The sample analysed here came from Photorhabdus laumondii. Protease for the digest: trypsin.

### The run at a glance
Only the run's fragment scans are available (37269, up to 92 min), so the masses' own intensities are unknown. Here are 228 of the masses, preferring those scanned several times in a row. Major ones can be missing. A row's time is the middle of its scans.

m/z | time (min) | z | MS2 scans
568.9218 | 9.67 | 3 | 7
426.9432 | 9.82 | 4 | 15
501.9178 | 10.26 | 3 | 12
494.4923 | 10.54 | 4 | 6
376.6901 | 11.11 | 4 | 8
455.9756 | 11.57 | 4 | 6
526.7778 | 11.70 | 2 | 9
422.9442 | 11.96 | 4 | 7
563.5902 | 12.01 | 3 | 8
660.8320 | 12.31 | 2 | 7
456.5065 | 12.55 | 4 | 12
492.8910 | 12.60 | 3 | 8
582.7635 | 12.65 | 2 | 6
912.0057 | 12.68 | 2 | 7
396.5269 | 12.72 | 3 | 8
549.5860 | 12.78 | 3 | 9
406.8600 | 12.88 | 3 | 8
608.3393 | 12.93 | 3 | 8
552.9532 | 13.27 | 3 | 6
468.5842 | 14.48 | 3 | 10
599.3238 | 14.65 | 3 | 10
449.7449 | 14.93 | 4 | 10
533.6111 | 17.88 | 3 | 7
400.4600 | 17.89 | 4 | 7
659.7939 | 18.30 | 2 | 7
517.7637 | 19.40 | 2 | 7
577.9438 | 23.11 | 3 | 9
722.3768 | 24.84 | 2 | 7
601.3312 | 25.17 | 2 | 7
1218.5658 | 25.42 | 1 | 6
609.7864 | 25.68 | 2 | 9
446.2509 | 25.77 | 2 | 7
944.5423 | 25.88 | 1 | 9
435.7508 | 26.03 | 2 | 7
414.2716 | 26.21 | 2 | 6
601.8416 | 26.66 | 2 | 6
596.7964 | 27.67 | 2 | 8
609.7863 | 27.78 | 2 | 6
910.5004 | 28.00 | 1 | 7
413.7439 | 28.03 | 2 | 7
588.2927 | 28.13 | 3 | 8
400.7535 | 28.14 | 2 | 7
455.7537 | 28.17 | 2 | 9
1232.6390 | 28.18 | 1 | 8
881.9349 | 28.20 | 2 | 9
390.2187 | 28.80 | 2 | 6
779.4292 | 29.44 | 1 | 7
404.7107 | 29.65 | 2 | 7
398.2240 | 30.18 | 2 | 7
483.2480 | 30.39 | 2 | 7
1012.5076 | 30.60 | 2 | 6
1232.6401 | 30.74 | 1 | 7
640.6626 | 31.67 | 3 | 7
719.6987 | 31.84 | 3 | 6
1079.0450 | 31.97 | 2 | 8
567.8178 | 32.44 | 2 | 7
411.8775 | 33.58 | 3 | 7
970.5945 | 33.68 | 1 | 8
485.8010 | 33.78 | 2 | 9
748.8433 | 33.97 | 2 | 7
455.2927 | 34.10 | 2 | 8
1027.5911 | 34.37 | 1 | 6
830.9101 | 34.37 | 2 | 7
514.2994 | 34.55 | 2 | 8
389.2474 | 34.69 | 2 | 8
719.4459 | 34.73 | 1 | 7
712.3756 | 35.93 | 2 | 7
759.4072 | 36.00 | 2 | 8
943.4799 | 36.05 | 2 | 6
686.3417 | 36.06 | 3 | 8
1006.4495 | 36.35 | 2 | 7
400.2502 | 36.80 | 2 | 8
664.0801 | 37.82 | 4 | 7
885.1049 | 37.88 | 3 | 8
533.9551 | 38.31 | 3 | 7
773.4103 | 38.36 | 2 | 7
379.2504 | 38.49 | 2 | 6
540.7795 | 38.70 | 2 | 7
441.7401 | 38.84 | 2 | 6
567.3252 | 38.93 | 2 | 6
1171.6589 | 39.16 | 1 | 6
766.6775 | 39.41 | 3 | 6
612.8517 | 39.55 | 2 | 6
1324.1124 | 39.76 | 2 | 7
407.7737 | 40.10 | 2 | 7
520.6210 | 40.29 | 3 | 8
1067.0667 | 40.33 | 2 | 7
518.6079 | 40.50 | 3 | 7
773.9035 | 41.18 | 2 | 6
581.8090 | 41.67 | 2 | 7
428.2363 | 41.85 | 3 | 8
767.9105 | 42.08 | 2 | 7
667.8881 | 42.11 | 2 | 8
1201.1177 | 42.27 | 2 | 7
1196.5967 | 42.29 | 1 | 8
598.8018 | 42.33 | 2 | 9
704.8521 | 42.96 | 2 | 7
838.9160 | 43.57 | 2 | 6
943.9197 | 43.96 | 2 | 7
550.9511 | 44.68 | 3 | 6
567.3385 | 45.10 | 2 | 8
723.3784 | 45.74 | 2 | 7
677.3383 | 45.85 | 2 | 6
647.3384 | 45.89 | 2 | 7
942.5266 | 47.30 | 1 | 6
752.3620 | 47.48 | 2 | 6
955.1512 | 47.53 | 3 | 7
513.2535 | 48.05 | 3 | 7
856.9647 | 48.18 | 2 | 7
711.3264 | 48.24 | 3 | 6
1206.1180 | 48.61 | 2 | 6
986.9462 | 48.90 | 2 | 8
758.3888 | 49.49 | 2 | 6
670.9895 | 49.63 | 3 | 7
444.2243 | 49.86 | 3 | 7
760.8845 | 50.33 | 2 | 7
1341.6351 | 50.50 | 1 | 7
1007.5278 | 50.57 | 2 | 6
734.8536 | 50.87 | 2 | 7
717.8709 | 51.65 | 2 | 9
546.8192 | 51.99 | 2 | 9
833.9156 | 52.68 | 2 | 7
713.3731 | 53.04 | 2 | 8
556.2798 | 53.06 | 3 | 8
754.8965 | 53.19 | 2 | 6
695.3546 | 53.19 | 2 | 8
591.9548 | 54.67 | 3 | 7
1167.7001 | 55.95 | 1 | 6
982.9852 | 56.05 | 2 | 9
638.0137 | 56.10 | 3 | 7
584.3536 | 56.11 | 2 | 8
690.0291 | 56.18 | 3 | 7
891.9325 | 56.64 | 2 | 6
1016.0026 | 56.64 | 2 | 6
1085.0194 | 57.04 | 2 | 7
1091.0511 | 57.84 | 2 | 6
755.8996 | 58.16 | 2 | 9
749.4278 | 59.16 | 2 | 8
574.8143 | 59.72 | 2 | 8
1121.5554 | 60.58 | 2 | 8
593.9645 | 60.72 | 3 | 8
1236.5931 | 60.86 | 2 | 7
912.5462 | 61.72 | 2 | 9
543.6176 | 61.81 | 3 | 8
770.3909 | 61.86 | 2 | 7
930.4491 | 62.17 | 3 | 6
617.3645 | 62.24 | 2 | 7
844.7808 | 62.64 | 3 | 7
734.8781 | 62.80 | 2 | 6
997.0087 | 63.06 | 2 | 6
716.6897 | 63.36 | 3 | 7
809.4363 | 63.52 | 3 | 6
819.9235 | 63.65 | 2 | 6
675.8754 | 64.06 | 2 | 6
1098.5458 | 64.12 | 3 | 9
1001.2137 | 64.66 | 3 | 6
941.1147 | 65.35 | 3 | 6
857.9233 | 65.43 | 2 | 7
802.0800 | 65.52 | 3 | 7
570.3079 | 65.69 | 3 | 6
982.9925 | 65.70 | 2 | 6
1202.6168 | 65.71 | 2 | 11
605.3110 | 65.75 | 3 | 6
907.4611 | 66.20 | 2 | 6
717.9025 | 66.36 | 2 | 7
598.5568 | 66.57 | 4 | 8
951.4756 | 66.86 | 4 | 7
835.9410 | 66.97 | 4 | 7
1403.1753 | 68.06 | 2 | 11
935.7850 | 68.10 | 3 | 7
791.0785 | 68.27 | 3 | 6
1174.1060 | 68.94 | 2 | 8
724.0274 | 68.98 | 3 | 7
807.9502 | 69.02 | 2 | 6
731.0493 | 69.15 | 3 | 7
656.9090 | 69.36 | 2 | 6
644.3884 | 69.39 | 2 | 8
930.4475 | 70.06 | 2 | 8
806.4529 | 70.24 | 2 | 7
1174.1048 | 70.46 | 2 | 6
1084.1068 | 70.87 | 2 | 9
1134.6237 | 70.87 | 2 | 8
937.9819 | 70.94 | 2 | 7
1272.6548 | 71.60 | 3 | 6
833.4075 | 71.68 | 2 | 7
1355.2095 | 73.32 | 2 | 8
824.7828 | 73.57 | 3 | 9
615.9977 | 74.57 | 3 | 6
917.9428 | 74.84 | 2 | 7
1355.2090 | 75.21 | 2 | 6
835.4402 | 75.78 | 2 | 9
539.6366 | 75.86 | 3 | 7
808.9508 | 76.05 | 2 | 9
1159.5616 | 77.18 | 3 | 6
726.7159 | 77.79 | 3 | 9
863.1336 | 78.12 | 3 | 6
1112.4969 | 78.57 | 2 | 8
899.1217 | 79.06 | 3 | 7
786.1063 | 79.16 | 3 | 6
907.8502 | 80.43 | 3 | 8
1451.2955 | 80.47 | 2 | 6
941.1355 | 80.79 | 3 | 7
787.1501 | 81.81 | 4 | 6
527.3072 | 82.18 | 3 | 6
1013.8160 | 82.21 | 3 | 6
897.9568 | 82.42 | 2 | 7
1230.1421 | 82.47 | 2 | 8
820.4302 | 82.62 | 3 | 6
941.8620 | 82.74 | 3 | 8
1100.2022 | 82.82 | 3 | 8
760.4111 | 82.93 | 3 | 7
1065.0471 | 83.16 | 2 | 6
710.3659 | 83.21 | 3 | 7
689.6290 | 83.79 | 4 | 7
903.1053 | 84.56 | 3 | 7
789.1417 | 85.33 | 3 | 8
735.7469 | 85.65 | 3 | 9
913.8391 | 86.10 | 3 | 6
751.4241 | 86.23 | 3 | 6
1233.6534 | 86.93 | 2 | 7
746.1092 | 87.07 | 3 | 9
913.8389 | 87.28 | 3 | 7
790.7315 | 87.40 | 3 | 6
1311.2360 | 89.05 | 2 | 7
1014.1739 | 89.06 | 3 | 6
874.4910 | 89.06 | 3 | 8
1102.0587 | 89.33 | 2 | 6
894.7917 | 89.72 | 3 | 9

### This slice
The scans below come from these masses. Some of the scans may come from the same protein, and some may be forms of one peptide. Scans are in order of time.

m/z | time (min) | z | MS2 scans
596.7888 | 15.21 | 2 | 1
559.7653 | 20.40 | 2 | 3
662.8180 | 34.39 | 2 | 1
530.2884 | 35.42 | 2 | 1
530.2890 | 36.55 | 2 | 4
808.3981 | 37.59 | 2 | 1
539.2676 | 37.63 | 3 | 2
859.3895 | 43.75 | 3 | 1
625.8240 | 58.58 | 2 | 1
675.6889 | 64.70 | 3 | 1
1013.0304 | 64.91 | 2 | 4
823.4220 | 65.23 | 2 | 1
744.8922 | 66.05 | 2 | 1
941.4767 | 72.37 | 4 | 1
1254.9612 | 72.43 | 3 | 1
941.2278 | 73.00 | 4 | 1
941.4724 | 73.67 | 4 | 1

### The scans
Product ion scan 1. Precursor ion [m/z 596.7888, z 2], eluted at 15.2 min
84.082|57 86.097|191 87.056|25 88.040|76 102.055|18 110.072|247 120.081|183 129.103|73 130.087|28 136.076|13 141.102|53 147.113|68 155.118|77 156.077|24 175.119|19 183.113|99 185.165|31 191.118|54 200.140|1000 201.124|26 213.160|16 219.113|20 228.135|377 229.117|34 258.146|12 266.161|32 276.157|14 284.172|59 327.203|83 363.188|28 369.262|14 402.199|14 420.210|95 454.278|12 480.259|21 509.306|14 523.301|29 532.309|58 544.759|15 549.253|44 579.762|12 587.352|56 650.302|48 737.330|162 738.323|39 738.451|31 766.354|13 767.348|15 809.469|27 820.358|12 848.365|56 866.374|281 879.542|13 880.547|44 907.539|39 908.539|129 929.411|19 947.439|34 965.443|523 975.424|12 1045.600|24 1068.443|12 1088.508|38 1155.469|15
Sequence: NIVESTEGSEK
Estimated confidence: 0.99
Source protein: Coenzyme Q-binding protein COQ10 START domain-containing protein (GPY51_13170, A0A6L9JLU6)
Fragment matches:
84.082	K-NH3 immonium
86.097	L/I immonium
87.056	a1
102.055	E immonium
129.103	y1-H2O
130.087	y1-NH3
147.113	y1
185.165	IV-CO internal
200.140	a2
201.124	VE-CO internal
213.160	IV internal
228.135	b2
229.117	VE internal
258.146	y2-H2O
276.157	y2
327.203	b3
363.188	y3
402.199	y4-H2O
420.210	y4
549.253	y5
650.302	y6
737.330	y7
738.323	y7 isotope
848.365	y8-H2O
866.374	y8
947.439	y9-H2O
965.443	y9

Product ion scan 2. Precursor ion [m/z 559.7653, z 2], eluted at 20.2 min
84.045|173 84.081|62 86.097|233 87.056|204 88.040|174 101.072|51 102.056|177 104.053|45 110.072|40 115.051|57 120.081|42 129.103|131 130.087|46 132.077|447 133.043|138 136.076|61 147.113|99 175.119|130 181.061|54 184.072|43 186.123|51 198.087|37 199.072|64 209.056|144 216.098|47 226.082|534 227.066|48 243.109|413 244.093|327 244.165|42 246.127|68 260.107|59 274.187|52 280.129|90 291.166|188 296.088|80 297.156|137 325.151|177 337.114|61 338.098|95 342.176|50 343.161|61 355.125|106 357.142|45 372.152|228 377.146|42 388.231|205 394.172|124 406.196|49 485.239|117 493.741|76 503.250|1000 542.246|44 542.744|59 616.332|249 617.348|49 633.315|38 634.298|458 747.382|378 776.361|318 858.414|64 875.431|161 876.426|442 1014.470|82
Sequence: ENVC(cam)LPDGSK
Estimated confidence: 0.90
Source protein: 2-hydroxyhepta-2,4-diene-1,7-dioate isomerase (GPY51_03485, A0A6L9JJM2)
Fragment matches:
84.045	E-H2O immonium
84.081	K-NH3 immonium
86.097	L/I immonium
87.056	N immonium
88.040	D immonium
102.056	a1
129.103	y1-H2O
130.087	y1-NH3
133.043	C(cam) immonium
147.113	y1
216.098	a2
226.082	b2-H2O
227.066	b2-NH3
244.093	b2
260.107	VC(cam) internal
291.166	y3
325.151	b3-H2O
343.161	b3
357.142	PDGS internal
406.196	y4
485.239	y5-H2O
503.250	y5
616.332	y6
776.361	y7
875.431	y8

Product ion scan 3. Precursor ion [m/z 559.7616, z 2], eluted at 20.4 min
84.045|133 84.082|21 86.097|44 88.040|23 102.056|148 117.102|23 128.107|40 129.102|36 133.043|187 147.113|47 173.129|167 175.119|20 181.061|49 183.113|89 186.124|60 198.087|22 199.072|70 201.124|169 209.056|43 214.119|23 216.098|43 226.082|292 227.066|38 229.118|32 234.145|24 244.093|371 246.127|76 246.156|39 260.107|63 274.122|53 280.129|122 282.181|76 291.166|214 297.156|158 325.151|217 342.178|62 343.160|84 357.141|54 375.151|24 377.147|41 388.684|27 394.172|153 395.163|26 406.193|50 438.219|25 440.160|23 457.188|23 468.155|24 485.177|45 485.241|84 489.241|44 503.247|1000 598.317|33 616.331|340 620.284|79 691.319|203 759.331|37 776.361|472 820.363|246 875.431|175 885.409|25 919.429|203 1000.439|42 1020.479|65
The same precursor as scan 2 and at about the same time. Shared peaks include scan 2's b3, y1, y3, y4, y5, y6, y7 and y8.
Sequence: ENVC(cam)LPDGSK
Estimated confidence: 0.99
Source protein: 2-hydroxyhepta-2,4-diene-1,7-dioate isomerase (GPY51_03485, A0A6L9JJM2)
Fragment matches:
84.045	E-H2O immonium
84.082	K-NH3 immonium
86.097	L/I immonium
88.040	D immonium
102.056	a1
129.102	y1-H2O
133.043	C(cam) immonium
147.113	y1
186.124	NV-CO internal
214.119	NV internal
216.098	a2
226.082	b2-H2O
227.066	b2-NH3
234.145	y2
244.093	b2
246.127	C(cam)L-CO internal
260.107	VC(cam) internal
274.122	C(cam)L internal
291.166	y3
325.151	b3-H2O
343.160	b3
357.141	PDGS internal
388.684	y7++
406.193	y4
438.219	y8++
485.177	b4-H2O
485.241	y5-H2O
503.247	y5
598.317	y6-H2O
616.331	y6
759.331	y7-NH3
776.361	y7
875.431	y8
Apparently also in the isolation window: VTVEAMNEAR [z=2] - y1 175.119, b2 201.124, y2 246.156, y4 489.241, y5 620.284, y6 691.319, y7 820.363, y8 919.429, y9 1020.479

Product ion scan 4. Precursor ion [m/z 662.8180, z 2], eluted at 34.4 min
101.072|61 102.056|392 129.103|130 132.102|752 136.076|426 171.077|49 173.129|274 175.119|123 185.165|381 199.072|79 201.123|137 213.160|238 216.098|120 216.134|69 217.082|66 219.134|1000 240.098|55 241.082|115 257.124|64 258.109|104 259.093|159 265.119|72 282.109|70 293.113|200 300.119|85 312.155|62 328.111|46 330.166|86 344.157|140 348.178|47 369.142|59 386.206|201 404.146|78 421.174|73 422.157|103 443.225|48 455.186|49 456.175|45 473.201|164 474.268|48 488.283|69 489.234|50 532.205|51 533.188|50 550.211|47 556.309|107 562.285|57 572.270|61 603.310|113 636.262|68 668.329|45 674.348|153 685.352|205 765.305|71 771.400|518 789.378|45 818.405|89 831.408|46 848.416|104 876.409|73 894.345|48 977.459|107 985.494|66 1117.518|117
Sequence: IVSQQEYEESL
Estimated confidence: 0.99
Source protein: 2-hydroxyhepta-2,4-diene-1,7-dioate isomerase (GPY51_03485, A0A6L9JJM2)
Fragment matches:
101.072	Q immonium
102.056	E immonium
132.102	y1
136.076	Y immonium
185.165	a2
199.072	ES-H2O internal
201.123	y2-H2O
213.160	b2
216.098	SQ internal
217.082	ES internal
219.134	y2
240.098	QE-H2O internal
241.082	EE-H2O internal
257.124	QQ internal
258.109	QE internal
259.093	EE internal
265.119	EY-CO internal
293.113	EY internal
330.166	y3-H2O
344.157	SQQ internal
348.178	y3
404.146	EYE-H2O internal
421.174	QEY internal
422.157	EYE internal
443.225	VSQQ internal
473.201	SQQE internal
550.211	QEYE internal
556.309	b5
668.329	b6-NH3
685.352	b6
848.416	b7
977.459	b8

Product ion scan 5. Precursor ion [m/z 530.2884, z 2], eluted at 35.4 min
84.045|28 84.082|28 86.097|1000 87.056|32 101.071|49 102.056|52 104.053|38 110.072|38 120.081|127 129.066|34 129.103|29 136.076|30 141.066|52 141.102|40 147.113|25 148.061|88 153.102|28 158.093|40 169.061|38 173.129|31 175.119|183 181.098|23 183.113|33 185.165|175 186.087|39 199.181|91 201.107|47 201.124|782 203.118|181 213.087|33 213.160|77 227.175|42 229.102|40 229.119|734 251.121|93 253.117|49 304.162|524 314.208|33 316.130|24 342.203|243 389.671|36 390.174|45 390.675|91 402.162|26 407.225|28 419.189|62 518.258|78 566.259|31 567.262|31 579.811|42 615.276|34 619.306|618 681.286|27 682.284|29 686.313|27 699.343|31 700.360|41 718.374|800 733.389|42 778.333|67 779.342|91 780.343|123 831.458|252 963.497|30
Sequence: DLIVTVDER
Estimated confidence: 0.99
Source protein: 2-hydroxyhepta-2,4-diene-1,7-dioate isomerase (GPY51_03485, A0A6L9JJM2)
Fragment matches:
84.045	E-H2O immonium
86.097	L/I immonium
102.056	E immonium
158.093	y1-NH3
175.119	y1
185.165	IV-CO internal
199.181	LI-CO internal
201.124	a2
213.160	IV internal
227.175	LI internal
229.119	b2
251.121	y4-NH3++
304.162	y2
314.208	a3
342.203	b3
402.162	y3-NH3
407.225	y7-H2O++
419.189	y3
518.258	y4
619.306	y5
700.360	y6-H2O
718.374	y6
831.458	y7

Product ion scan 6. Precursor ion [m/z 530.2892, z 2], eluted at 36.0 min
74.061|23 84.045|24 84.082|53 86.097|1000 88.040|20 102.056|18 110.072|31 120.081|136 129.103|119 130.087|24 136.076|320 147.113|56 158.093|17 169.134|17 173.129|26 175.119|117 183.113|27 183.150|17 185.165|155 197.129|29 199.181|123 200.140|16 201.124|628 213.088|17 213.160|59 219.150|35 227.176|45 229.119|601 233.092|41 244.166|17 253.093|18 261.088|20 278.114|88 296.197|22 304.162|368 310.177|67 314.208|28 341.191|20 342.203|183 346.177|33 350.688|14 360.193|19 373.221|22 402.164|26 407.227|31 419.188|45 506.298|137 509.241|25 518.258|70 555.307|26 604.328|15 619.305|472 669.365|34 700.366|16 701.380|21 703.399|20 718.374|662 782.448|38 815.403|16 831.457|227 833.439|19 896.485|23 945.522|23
The same precursor as scan 5. Recurring here: scan 5's b3, y1, y2, y3, y4, y5, y6 and y7.
Sequence: DLIVTVDER
Estimated confidence: 0.99
Source protein: 2-hydroxyhepta-2,4-diene-1,7-dioate isomerase (GPY51_03485, A0A6L9JJM2)
Fragment matches:
74.061	T immonium
84.045	E-H2O immonium
86.097	L/I immonium
88.040	a1
102.056	E immonium
158.093	y1-NH3
175.119	y1
185.165	IV-CO internal
199.181	LI-CO internal
201.124	a2
213.160	IV internal
227.176	LI internal
229.119	b2
304.162	y2
314.208	a3
342.203	b3
350.688	y6-H2O++
402.164	y3-NH3
407.227	y7-H2O++
419.188	y3
518.258	y4
619.305	y5
700.366	y6-H2O
718.374	y6
831.457	y7

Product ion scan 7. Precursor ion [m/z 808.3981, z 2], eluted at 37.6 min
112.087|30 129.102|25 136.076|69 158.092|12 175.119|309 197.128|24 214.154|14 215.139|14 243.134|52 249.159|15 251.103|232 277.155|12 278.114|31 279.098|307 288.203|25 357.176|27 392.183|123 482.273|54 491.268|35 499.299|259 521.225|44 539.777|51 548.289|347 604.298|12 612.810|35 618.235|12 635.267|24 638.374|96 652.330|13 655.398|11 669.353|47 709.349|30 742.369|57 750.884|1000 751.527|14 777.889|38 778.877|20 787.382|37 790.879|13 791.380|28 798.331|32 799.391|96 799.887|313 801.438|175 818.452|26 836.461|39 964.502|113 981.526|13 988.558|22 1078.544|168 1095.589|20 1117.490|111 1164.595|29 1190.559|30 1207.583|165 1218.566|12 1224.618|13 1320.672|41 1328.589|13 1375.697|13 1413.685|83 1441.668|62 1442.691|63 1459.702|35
Sequence: DYLENYYRPNLR
Estimated confidence: 0.99
Source protein: 2-hydroxyhepta-2,4-diene-1,7-dioate isomerase (GPY51_03485, A0A6L9JJM2)
Fragment matches:
112.087	R-NH3 immonium
136.076	Y immonium
158.092	y1-NH3
175.119	y1
215.139	LE-CO internal
243.134	LE internal
249.159	YL-CO internal
251.103	a2
277.155	YL internal
278.114	NY internal
279.098	b2
288.203	y2
357.176	LEN internal
392.183	b3
482.273	y4-NH3
491.268	y7++
499.299	y4
521.225	b4
539.777	y8-NH3++
548.289	y8++
604.298	y9-NH3++
612.810	y9++
618.235	b5-NH3
635.267	b5
638.374	y5-NH3
655.398	y5
669.353	y10++
742.369	y11-NH3++
750.884	y11++
798.331	b6
799.391	parent-H2O++
799.887	parent-NH3++
801.438	y6-NH3
964.502	y7-NH3
981.526	y7
1078.544	y8-NH3
1117.490	b8
1207.583	y9-NH3
1224.618	y9
1320.672	y10-NH3
1328.589	b10
1413.685	a11
1441.668	b11
1442.691	b11 isotope

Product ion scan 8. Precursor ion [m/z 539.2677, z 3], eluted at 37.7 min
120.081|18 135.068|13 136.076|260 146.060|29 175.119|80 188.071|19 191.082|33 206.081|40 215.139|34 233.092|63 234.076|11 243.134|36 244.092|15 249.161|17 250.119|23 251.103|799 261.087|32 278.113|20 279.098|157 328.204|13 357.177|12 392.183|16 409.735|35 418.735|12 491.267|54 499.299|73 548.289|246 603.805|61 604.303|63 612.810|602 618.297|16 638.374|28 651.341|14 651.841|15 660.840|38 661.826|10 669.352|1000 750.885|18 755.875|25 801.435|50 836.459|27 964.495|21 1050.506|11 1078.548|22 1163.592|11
The same neutral mass as scan 7, at another charge and at about the same time. Recurring here: that scan's b3, y1, y4, y7++, y8++, y9++, y10++ and y11++.
Sequence: DYLENYYRPNLR
Estimated confidence: 0.99
Source protein: 2-hydroxyhepta-2,4-diene-1,7-dioate isomerase (GPY51_03485, A0A6L9JJM2)
Fragment matches:
136.076	Y immonium
175.119	y1
215.139	LE-CO internal
243.134	LE internal
244.092	EN internal
250.119	NY-CO internal
251.103	a2
261.087	b2-H2O
278.113	NY internal
279.098	b2
328.204	y5++
357.177	LEN internal
392.183	b3
409.735	y6++
491.267	y7++
499.299	y4
548.289	y8++
603.805	y9-H2O++
604.303	y9-NH3++
612.810	y9++
638.374	y5-NH3
660.840	y10-NH3++
669.352	y10++
750.885	y11++
801.435	y6-NH3
964.495	y7-NH3
1078.548	y8-NH3

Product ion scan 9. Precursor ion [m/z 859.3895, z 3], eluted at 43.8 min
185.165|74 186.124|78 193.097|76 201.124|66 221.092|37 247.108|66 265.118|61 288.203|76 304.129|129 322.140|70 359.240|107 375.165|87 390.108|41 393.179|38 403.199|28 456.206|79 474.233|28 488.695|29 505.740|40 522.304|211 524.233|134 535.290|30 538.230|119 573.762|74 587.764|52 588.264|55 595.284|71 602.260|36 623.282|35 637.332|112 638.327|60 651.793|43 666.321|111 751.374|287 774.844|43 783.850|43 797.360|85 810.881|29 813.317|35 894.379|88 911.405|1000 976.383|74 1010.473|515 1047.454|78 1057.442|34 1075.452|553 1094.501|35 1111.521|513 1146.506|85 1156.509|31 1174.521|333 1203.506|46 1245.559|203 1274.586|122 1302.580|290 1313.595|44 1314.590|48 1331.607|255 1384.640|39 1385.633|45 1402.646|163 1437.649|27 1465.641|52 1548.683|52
Sequence: VTQEHAMDYVAGYTVC(cam)NDYAIR
Estimated confidence: 0.99
Source protein: 2-hydroxyhepta-2,4-diene-1,7-dioate isomerase (GPY51_03485, A0A6L9JJM2)
Fragment matches:
193.097	GY-CO internal
201.124	b2
221.092	GY internal
247.108	YT-H2O internal
265.118	YT internal
288.203	y2
304.129	GYT-H2O internal
322.140	GYT internal
359.240	y3
390.108	C(cam)ND internal
393.179	AGYT internal
456.206	y7++
505.740	y8++
522.304	y4
538.230	b9++
587.764	b10++
588.264	b10++ isotope
595.284	b5
623.282	b11++
637.332	y5
638.327	a6
651.793	b12++
666.321	b6
751.374	y6
774.844	b14-H2O++
783.850	b14++
797.360	b7
894.379	b8-H2O
911.405	y7
1010.473	y8
1047.454	a9
1057.442	b9-H2O
1075.452	b9
1094.501	y9-NH3
1111.521	y9
1156.509	b10-H2O
1174.521	b10
1245.559	b11
1274.586	y10
1302.580	b12
1313.595	y11-H2O
1314.590	y11-NH3
1331.607	y11
1384.640	y12-H2O
1385.633	y12-H2O isotope
1402.646	y12
1437.649	a13
1465.641	b13
1548.683	b14-H2O

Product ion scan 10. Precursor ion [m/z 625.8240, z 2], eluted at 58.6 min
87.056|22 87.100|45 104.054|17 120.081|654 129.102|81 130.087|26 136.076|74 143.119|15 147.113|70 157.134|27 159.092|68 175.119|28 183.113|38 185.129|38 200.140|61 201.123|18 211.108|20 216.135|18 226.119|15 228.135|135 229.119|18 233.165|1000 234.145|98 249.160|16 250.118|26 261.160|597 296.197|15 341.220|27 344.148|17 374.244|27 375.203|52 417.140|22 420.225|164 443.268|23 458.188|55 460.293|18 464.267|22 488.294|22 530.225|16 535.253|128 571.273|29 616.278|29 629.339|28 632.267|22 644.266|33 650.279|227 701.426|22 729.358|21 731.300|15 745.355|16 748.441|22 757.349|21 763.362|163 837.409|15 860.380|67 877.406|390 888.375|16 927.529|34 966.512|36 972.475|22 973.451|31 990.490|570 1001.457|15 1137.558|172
Sequence: IFLNIDDWSK
Estimated confidence: 0.99
Source protein: Coenzyme Q-binding protein COQ10 START domain-containing protein (GPY51_13170, A0A6L9JLU6)
Fragment matches:
87.056	N immonium
120.081	F immonium
129.102	y1-H2O
130.087	y1-NH3
147.113	y1
159.092	W immonium
200.140	LN-CO internal
201.123	ID-CO internal
216.135	y2-H2O
228.135	LN internal
229.119	ID internal
233.165	a2
234.145	y2
261.160	b2
341.220	LNI internal
344.148	IDD internal
374.244	b3
375.203	FLN internal
417.140	DDW internal
420.225	y3
458.188	NIDD internal
488.294	FLNI internal
530.225	IDDW internal
535.253	y4
632.267	y5-H2O
650.279	y5
745.355	y6-H2O
763.362	y6
860.380	y7-NH3
877.406	y7
972.475	y8-H2O
990.490	y8
1137.558	y9

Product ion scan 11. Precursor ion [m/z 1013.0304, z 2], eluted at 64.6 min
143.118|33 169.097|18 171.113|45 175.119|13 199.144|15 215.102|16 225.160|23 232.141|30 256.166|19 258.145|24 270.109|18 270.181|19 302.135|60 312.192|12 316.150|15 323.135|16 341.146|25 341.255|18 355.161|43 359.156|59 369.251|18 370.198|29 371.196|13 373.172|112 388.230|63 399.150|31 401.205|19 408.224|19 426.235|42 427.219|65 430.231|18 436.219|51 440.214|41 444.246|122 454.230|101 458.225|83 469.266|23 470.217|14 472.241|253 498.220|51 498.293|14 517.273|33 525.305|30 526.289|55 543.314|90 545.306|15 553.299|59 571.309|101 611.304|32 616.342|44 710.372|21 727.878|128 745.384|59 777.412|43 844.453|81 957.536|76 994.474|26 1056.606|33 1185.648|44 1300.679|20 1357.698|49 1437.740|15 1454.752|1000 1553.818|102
Sequence: GLSDVVPGDEVIVEVEGVGR
Estimated confidence: 0.99
Source protein: 2-hydroxyhepta-2,4-diene-1,7-dioate isomerase (GPY51_03485, A0A6L9JJM2)
Fragment matches:
143.118	a2
171.113	b2
175.119	y1
199.144	VV internal
215.102	DV internal
232.141	y2
258.145	b3
270.109	PGD internal
302.135	SDV internal
316.150	LSD internal
355.161	b4-H2O
373.172	b4
388.230	y4
399.150	PGDE internal
401.205	SDVV internal
444.246	a5
454.230	b5-H2O
472.241	b5
498.220	PGDEV internal
517.273	y5
543.314	a6
553.299	b6-H2O
571.309	b6
611.304	PGDEVI internal
616.342	y6
727.878	y14++
745.384	y7
777.412	y15++
844.453	y8
957.536	y9
1056.606	y10
1185.648	y11
1300.679	y12
1357.698	y13
1454.752	y14
1553.818	y15

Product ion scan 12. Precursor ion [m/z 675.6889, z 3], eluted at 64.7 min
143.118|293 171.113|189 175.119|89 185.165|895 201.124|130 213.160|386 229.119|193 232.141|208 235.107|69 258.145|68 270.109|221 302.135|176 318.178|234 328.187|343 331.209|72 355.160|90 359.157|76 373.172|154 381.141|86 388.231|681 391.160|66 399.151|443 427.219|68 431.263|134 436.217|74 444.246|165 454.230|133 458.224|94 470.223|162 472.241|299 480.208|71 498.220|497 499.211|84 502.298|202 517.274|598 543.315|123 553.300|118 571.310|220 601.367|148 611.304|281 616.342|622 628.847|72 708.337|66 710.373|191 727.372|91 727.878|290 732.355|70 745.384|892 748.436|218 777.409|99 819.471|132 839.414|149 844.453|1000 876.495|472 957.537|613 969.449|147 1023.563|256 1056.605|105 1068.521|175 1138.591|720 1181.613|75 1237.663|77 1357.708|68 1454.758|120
The same neutral mass as scan 11, in a different charge state and at about the same time. Shared peaks include that scan's y7, y8, y9, y10, y13, y14, y14++ and y15++.
Sequence: GLSDVVPGDEVIVEVEGVGR
Estimated confidence: 0.99
Source protein: 2-hydroxyhepta-2,4-diene-1,7-dioate isomerase (GPY51_03485, A0A6L9JJM2)
Fragment matches:
143.118	a2
171.113	b2
175.119	y1
201.124	LS internal
229.119	EV internal
232.141	y2
258.145	b3
270.109	PGD internal
302.135	SDV internal
331.209	y3
355.160	b4-H2O
373.172	b4
388.231	y4
399.151	PGDE internal
444.246	a5
454.230	b5-H2O
472.241	b5
498.220	PGDEV internal
517.274	y5
543.315	a6
553.300	b6-H2O
571.310	b6
611.304	PGDEVI internal
616.342	y6
727.372	y7-H2O
727.878	y14++
745.384	y7
777.409	y15++
844.453	y8
957.537	y9
969.449	b10
1056.605	y10
1068.521	b11
1181.613	b12
1357.708	y13
1454.758	y14
Apparently also in the isolation window: IVDFGAFVAIGGGK [z=2] - b2 213.160, y4 318.178, b3 328.187, y5 431.263, y6 502.298, y7 601.367, y8 748.436, y9 819.471, y10 876.495, y11 1023.563, y12 1138.591, y13 1237.663

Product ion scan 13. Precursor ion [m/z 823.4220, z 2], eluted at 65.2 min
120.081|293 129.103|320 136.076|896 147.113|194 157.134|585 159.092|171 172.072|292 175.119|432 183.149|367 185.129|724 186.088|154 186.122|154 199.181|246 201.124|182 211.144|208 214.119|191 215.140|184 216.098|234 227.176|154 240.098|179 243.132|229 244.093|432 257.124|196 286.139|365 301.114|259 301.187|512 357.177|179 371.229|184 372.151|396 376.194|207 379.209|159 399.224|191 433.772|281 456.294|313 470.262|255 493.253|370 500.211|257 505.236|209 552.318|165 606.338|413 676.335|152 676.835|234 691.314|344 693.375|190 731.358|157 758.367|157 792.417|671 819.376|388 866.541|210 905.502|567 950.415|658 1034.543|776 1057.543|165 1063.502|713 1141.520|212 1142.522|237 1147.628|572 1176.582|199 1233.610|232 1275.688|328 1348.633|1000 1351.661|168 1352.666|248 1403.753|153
Sequence: ALIN(deam)GILMQWESNR
Estimated confidence: 0.99
Source protein: Coenzyme Q-binding protein COQ10 START domain-containing protein (GPY51_13170, A0A6L9JLU6)
Fragment matches:
157.134	a2
159.092	W immonium
175.119	y1
185.129	b2
286.139	IN(deam)G internal
376.194	y3
399.224	LIN(deam)G internal
470.262	b5
505.236	y4
691.314	y5
731.358	y12++
819.376	y6
950.415	y7
1063.502	y8
1176.582	y9
1233.610	y10
1348.633	y11

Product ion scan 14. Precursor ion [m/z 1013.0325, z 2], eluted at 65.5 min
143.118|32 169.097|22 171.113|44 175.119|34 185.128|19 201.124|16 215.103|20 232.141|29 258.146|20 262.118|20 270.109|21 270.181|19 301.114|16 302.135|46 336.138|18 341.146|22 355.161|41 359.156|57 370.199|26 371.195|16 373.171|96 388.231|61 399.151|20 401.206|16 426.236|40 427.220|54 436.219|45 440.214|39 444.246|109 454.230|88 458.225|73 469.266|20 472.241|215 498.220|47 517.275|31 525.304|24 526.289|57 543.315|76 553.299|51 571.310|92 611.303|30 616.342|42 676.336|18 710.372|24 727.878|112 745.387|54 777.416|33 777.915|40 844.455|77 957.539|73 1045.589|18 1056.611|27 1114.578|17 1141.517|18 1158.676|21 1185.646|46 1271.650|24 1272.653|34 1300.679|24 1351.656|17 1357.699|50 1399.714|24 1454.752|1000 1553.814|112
Same precursor as scan 11. The peaks in common include that scan's y10, y11, y12, y13, y14, y14++, y15 and y15++.
Sequence: GLSDVVPGDEVIVEVEGVGR
Estimated confidence: 0.99
Source protein: 2-hydroxyhepta-2,4-diene-1,7-dioate isomerase (GPY51_03485, A0A6L9JJM2)
Fragment matches:
143.118	a2
171.113	b2
175.119	y1
201.124	LS internal
215.103	DV internal
232.141	y2
258.146	b3
270.109	PGD internal
302.135	SDV internal
355.161	b4-H2O
373.171	b4
388.231	y4
399.151	PGDE internal
401.206	SDVV internal
444.246	a5
454.230	b5-H2O
472.241	b5
498.220	PGDEV internal
517.275	y5
543.315	a6
553.299	b6-H2O
571.310	b6
611.303	PGDEVI internal
616.342	y6
727.878	y14++
745.387	y7
777.416	y15++
777.915	y15++ isotope
844.455	y8
957.539	y9
1056.611	y10
1185.646	y11
1300.679	y12
1357.699	y13
1454.752	y14
1553.814	y15

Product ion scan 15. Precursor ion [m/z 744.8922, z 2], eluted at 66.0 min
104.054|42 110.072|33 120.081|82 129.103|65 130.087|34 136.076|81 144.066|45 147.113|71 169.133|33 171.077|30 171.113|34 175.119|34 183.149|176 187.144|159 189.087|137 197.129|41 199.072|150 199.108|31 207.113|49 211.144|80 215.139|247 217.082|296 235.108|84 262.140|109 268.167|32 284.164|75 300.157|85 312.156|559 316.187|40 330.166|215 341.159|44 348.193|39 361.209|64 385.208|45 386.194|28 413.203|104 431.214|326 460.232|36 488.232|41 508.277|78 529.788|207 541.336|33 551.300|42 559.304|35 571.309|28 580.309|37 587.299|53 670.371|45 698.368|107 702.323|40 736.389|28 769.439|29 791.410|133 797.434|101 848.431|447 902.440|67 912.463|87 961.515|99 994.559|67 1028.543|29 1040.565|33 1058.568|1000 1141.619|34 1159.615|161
Sequence: DTLTPIGPWFVDK
Estimated confidence: 0.99
Source protein: 2-hydroxyhepta-2,4-diene-1,7-dioate isomerase (GPY51_03485, A0A6L9JJM2)
Fragment matches:
120.081	F immonium
129.103	y1-H2O
130.087	y1-NH3
147.113	y1
171.113	IG internal
183.149	PI-CO internal
187.144	TL-CO internal
189.087	a2
197.129	TL-H2O internal
199.072	b2-H2O
199.108	TP internal
211.144	PI internal
215.139	TL internal
217.082	b2
262.140	y2
268.167	PIG internal
312.156	b3-H2O
316.187	TLT internal
330.166	b3
341.159	GPW internal
361.209	y3
413.203	b4-H2O
431.214	b4
488.232	GPWF internal
508.277	y4
529.788	y9++
551.300	PIGPW internal
571.309	y10-H2O++
580.309	y10++
670.371	a7
698.368	b7
791.410	y6
848.431	y7
961.515	y8
1040.565	y9-H2O
1058.568	y9
1159.615	y10

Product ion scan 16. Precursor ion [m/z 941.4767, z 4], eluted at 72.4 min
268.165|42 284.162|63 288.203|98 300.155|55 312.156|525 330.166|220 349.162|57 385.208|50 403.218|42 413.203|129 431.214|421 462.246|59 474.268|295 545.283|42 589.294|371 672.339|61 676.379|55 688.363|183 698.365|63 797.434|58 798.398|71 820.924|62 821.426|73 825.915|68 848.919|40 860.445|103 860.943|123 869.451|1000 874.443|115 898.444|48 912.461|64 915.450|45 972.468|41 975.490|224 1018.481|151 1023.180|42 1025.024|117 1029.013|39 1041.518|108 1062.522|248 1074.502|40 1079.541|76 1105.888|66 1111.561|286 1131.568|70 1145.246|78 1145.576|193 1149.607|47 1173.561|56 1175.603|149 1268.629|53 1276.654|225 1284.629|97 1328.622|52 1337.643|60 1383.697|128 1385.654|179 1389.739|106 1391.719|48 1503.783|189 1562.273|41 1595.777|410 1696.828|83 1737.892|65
Sequence: DTLTPIGPWFVDKEDVPDPHNLTLSTWVN(deam)GELR
Estimated confidence: 0.99
Source protein: 2-hydroxyhepta-2,4-diene-1,7-dioate isomerase (GPY51_03485, A0A6L9JJM2)
Fragment matches:
268.165	PIG internal
288.203	y2
300.155	GEL internal
312.156	b3-H2O
330.166	b3
349.162	PHN internal
403.218	a4
413.203	b4-H2O
431.214	b4
462.246	PHNL internal
474.268	y4
589.294	y5
676.379	PHNLTL internal
688.363	y6
698.365	PIGPWF internal
820.924	y14++
821.426	y14++ isotope
848.919	b15-H2O++
860.445	y15-H2O++
860.943	y15-NH3++
869.451	y15++
874.443	y7
898.444	b16-H2O++
975.490	y8
1025.024	y18++
1041.518	y27+++
1062.522	y9
1111.561	y29+++
1145.246	y30+++
1145.576	y30+++ isotope
1175.603	y10
1268.629	y22++
1276.654	y11
1389.739	y12
1503.783	y13
1696.828	b15-H2O
1737.892	y15

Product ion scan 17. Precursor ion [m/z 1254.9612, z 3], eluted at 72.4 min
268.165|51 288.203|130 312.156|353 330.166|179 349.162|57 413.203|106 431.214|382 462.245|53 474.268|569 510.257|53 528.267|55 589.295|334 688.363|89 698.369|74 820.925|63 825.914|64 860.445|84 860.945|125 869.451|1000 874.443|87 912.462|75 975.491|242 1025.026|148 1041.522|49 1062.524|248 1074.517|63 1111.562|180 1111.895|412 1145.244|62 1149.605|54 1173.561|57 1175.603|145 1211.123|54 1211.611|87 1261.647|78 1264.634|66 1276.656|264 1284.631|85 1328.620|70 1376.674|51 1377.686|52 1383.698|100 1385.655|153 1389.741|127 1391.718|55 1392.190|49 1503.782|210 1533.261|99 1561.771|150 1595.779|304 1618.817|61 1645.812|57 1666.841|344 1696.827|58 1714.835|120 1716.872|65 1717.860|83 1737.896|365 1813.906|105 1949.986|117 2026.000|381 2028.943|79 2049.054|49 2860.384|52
Same neutral mass as scan 16, in a different charge state and at about the same time. Shared peaks include scan 16's y11, y12, y13, y14++, y15, y15++, y18++ and y30+++.
Sequence: DTLTPIGPWFVDKEDVPDPHNLTLSTWVN(deam)GELR
Estimated confidence: 0.99
Source protein: 2-hydroxyhepta-2,4-diene-1,7-dioate isomerase (GPY51_03485, A0A6L9JJM2)
Fragment matches:
268.165	PIG internal
288.203	y2
312.156	b3-H2O
330.166	b3
349.162	PHN internal
413.203	b4-H2O
431.214	b4
462.245	PHNL internal
474.268	y4
510.257	b5-H2O
528.267	b5
589.295	y5
688.363	y6
698.369	b7
820.925	y14++
860.445	y15-H2O++
860.945	y15-NH3++
869.451	y15++
874.443	y7
975.491	y8
1025.026	y18++
1062.524	y9
1145.244	y30+++
1175.603	y10
1276.656	y11
1389.741	y12
1503.782	y13
1533.261	y26++
1561.771	y27++
1666.841	y29++
1696.827	b15-H2O
1714.835	b15
1737.896	y15
1813.906	b16
1949.986	y17
2026.000	b18
2049.054	y18

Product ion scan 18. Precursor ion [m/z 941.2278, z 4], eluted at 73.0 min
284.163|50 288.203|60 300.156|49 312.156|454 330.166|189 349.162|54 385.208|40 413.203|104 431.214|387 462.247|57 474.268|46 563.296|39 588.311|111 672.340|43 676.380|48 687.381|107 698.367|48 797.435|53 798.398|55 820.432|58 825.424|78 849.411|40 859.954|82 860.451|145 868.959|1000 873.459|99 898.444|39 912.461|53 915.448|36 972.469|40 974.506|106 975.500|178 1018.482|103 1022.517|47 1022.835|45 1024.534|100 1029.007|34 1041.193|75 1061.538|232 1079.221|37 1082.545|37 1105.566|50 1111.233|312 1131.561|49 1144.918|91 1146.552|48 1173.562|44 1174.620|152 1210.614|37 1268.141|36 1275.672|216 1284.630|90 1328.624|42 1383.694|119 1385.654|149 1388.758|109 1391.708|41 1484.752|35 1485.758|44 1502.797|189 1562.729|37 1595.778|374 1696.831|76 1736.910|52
Against scan 17, the neutral mass is about 0.98 Da lighter. The peaks in common include scan 17's b3, b4, b7, y2 and y4. Shifted by that mass: scan 17's y5 to 588.311, y6 to 687.381, y7 to 873.459, y8 to 974.506, y9 to 1061.538.
Sequence: DTLTPIGPWFVDKEDVPDPHNLTLSTWVNGELR
Estimated confidence: 0.99
Source protein: 2-hydroxyhepta-2,4-diene-1,7-dioate isomerase (GPY51_03485, A0A6L9JJM2)
Fragment matches:
288.203	y2
300.156	GEL internal
312.156	b3-H2O
330.166	b3
349.162	PHN internal
413.203	b4-H2O
431.214	b4
462.247	PHNL internal
474.268	y4
563.296	PHNLT internal
588.311	y5
676.380	PHNLTL internal
687.381	y6
698.367	b7
820.432	y14++
849.411	b15-NH3++
859.954	y15-H2O++
860.451	y15-NH3++
868.959	y15++
873.459	y7
898.444	b16-H2O++
912.461	y32++++
974.506	y8
1024.534	y18++
1041.193	y27+++
1061.538	y9
1111.233	y29+++
1144.918	y30+++
1174.620	y10
1210.614	y21++
1275.672	y11
1388.758	y12
1502.797	y13
1696.831	b15-H2O
1736.910	y15

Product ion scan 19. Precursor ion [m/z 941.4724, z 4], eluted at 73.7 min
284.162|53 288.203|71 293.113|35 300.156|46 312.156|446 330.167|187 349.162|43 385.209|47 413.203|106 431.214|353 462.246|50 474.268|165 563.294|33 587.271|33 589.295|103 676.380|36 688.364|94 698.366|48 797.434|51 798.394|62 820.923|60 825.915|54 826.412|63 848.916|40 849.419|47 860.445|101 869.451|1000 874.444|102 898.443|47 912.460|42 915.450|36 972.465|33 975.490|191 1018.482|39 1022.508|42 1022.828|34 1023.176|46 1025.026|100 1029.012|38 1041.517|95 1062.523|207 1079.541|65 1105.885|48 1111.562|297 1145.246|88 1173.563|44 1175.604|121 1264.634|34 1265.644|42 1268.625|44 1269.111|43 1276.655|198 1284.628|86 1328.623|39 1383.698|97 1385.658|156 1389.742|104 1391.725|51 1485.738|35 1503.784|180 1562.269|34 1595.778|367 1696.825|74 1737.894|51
Same neutral mass as scan 17, in a different charge state. The peaks in common include that scan's y11, y12, y13, y14++, y15, y15++, y18++ and y30+++.
Sequence: DTLTPIGPWFVDKEDVPDPHNLTLSTWVN(deam)GELR
Estimated confidence: 0.99
Source protein: 2-hydroxyhepta-2,4-diene-1,7-dioate isomerase (GPY51_03485, A0A6L9JJM2)
Fragment matches:
288.203	y2
300.156	GEL internal
312.156	b3-H2O
330.167	b3
349.162	PHN internal
413.203	b4-H2O
431.214	b4
462.246	PHNL internal
474.268	y4
563.294	PHNLT internal
589.295	y5
676.380	PHNLTL internal
688.364	y6
698.366	b7
820.923	y14++
848.916	b15-H2O++
849.419	b15-H2O++ isotope
860.445	y15-H2O++
869.451	y15++
874.444	y7
898.443	b16-H2O++
975.490	y8
1022.508	y26+++
1022.828	y26+++ isotope
1023.176	y26+++ 2nd isotope
1025.026	y18++
1041.517	y27+++
1062.523	y9
1111.562	y29+++
1145.246	y30+++
1175.604	y10
1268.625	y22++
1269.111	y22++ isotope
1276.655	y11
1389.742	y12
1503.784	y13
1696.825	b15-H2O
1737.894	y15

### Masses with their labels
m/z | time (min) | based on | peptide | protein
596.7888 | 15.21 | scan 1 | NIVESTEGSEK | Coenzyme Q-binding protein COQ10 START domain-containing protein (A0A6L9JLU6)
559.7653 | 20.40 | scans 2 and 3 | ENVC(cam)LPDGSK | 2-hydroxyhepta-2,4-diene-1,7-dioate isomerase (A0A6L9JJM2)
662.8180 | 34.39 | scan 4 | IVSQQEYEESL | 2-hydroxyhepta-2,4-diene-1,7-dioate isomerase (A0A6L9JJM2)
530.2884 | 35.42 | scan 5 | DLIVTVDER | 2-hydroxyhepta-2,4-diene-1,7-dioate isomerase (A0A6L9JJM2)
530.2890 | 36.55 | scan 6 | DLIVTVDER | 2-hydroxyhepta-2,4-diene-1,7-dioate isomerase (A0A6L9JJM2)
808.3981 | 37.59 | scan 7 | DYLENYYRPNLR | 2-hydroxyhepta-2,4-diene-1,7-dioate isomerase (A0A6L9JJM2)
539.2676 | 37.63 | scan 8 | DYLENYYRPNLR | 2-hydroxyhepta-2,4-diene-1,7-dioate isomerase (A0A6L9JJM2)
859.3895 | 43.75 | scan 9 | VTQEHAMDYVAGYTVC(cam)NDYAIR | 2-hydroxyhepta-2,4-diene-1,7-dioate isomerase (A0A6L9JJM2)
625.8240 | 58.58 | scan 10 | IFLNIDDWSK | Coenzyme Q-binding protein COQ10 START domain-containing protein (A0A6L9JLU6)
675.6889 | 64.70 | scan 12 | GLSDVVPGDEVIVEVEGVGR | 2-hydroxyhepta-2,4-diene-1,7-dioate isomerase (A0A6L9JJM2)
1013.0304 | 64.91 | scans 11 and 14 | GLSDVVPGDEVIVEVEGVGR | 2-hydroxyhepta-2,4-diene-1,7-dioate isomerase (A0A6L9JJM2)
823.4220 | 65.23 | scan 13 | ALIN(deam)GILMQWESNR | Coenzyme Q-binding protein COQ10 START domain-containing protein (A0A6L9JLU6)
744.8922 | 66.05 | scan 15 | DTLTPIGPWFVDK | 2-hydroxyhepta-2,4-diene-1,7-dioate isomerase (A0A6L9JJM2)
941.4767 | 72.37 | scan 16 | DTLTPIGPWFVDKEDVPDPHNLTLSTWVN(deam)GELR | 2-hydroxyhepta-2,4-diene-1,7-dioate isomerase (A0A6L9JJM2)
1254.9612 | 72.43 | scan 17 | DTLTPIGPWFVDKEDVPDPHNLTLSTWVN(deam)GELR | 2-hydroxyhepta-2,4-diene-1,7-dioate isomerase (A0A6L9JJM2)
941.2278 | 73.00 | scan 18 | DTLTPIGPWFVDKEDVPDPHNLTLSTWVNGELR | 2-hydroxyhepta-2,4-diene-1,7-dioate isomerase (A0A6L9JJM2)
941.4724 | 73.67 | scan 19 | DTLTPIGPWFVDKEDVPDPHNLTLSTWVN(deam)GELR | 2-hydroxyhepta-2,4-diene-1,7-dioate isomerase (A0A6L9JJM2)

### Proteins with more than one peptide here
- Scans 1, 10 and 13: 3 peptides of Coenzyme Q-binding protein COQ10 START domain-containing protein (GPY51_13170, A0A6L9JLU6). These scans cover residues 54-67, 152-162 and 344-353 of its 480 residues.
- Scans 2, 3, 4, 5, 6, 7, 8, 9, 11, 12, 14, 15, 16, 17, 18 and 19: 8 peptides of 2-hydroxyhepta-2,4-diene-1,7-dioate isomerase (GPY51_03485, A0A6L9JJM2). These scans cover residues 12-30, 111-144, 149-181, 219-238 and 243-253 of its 253 residues.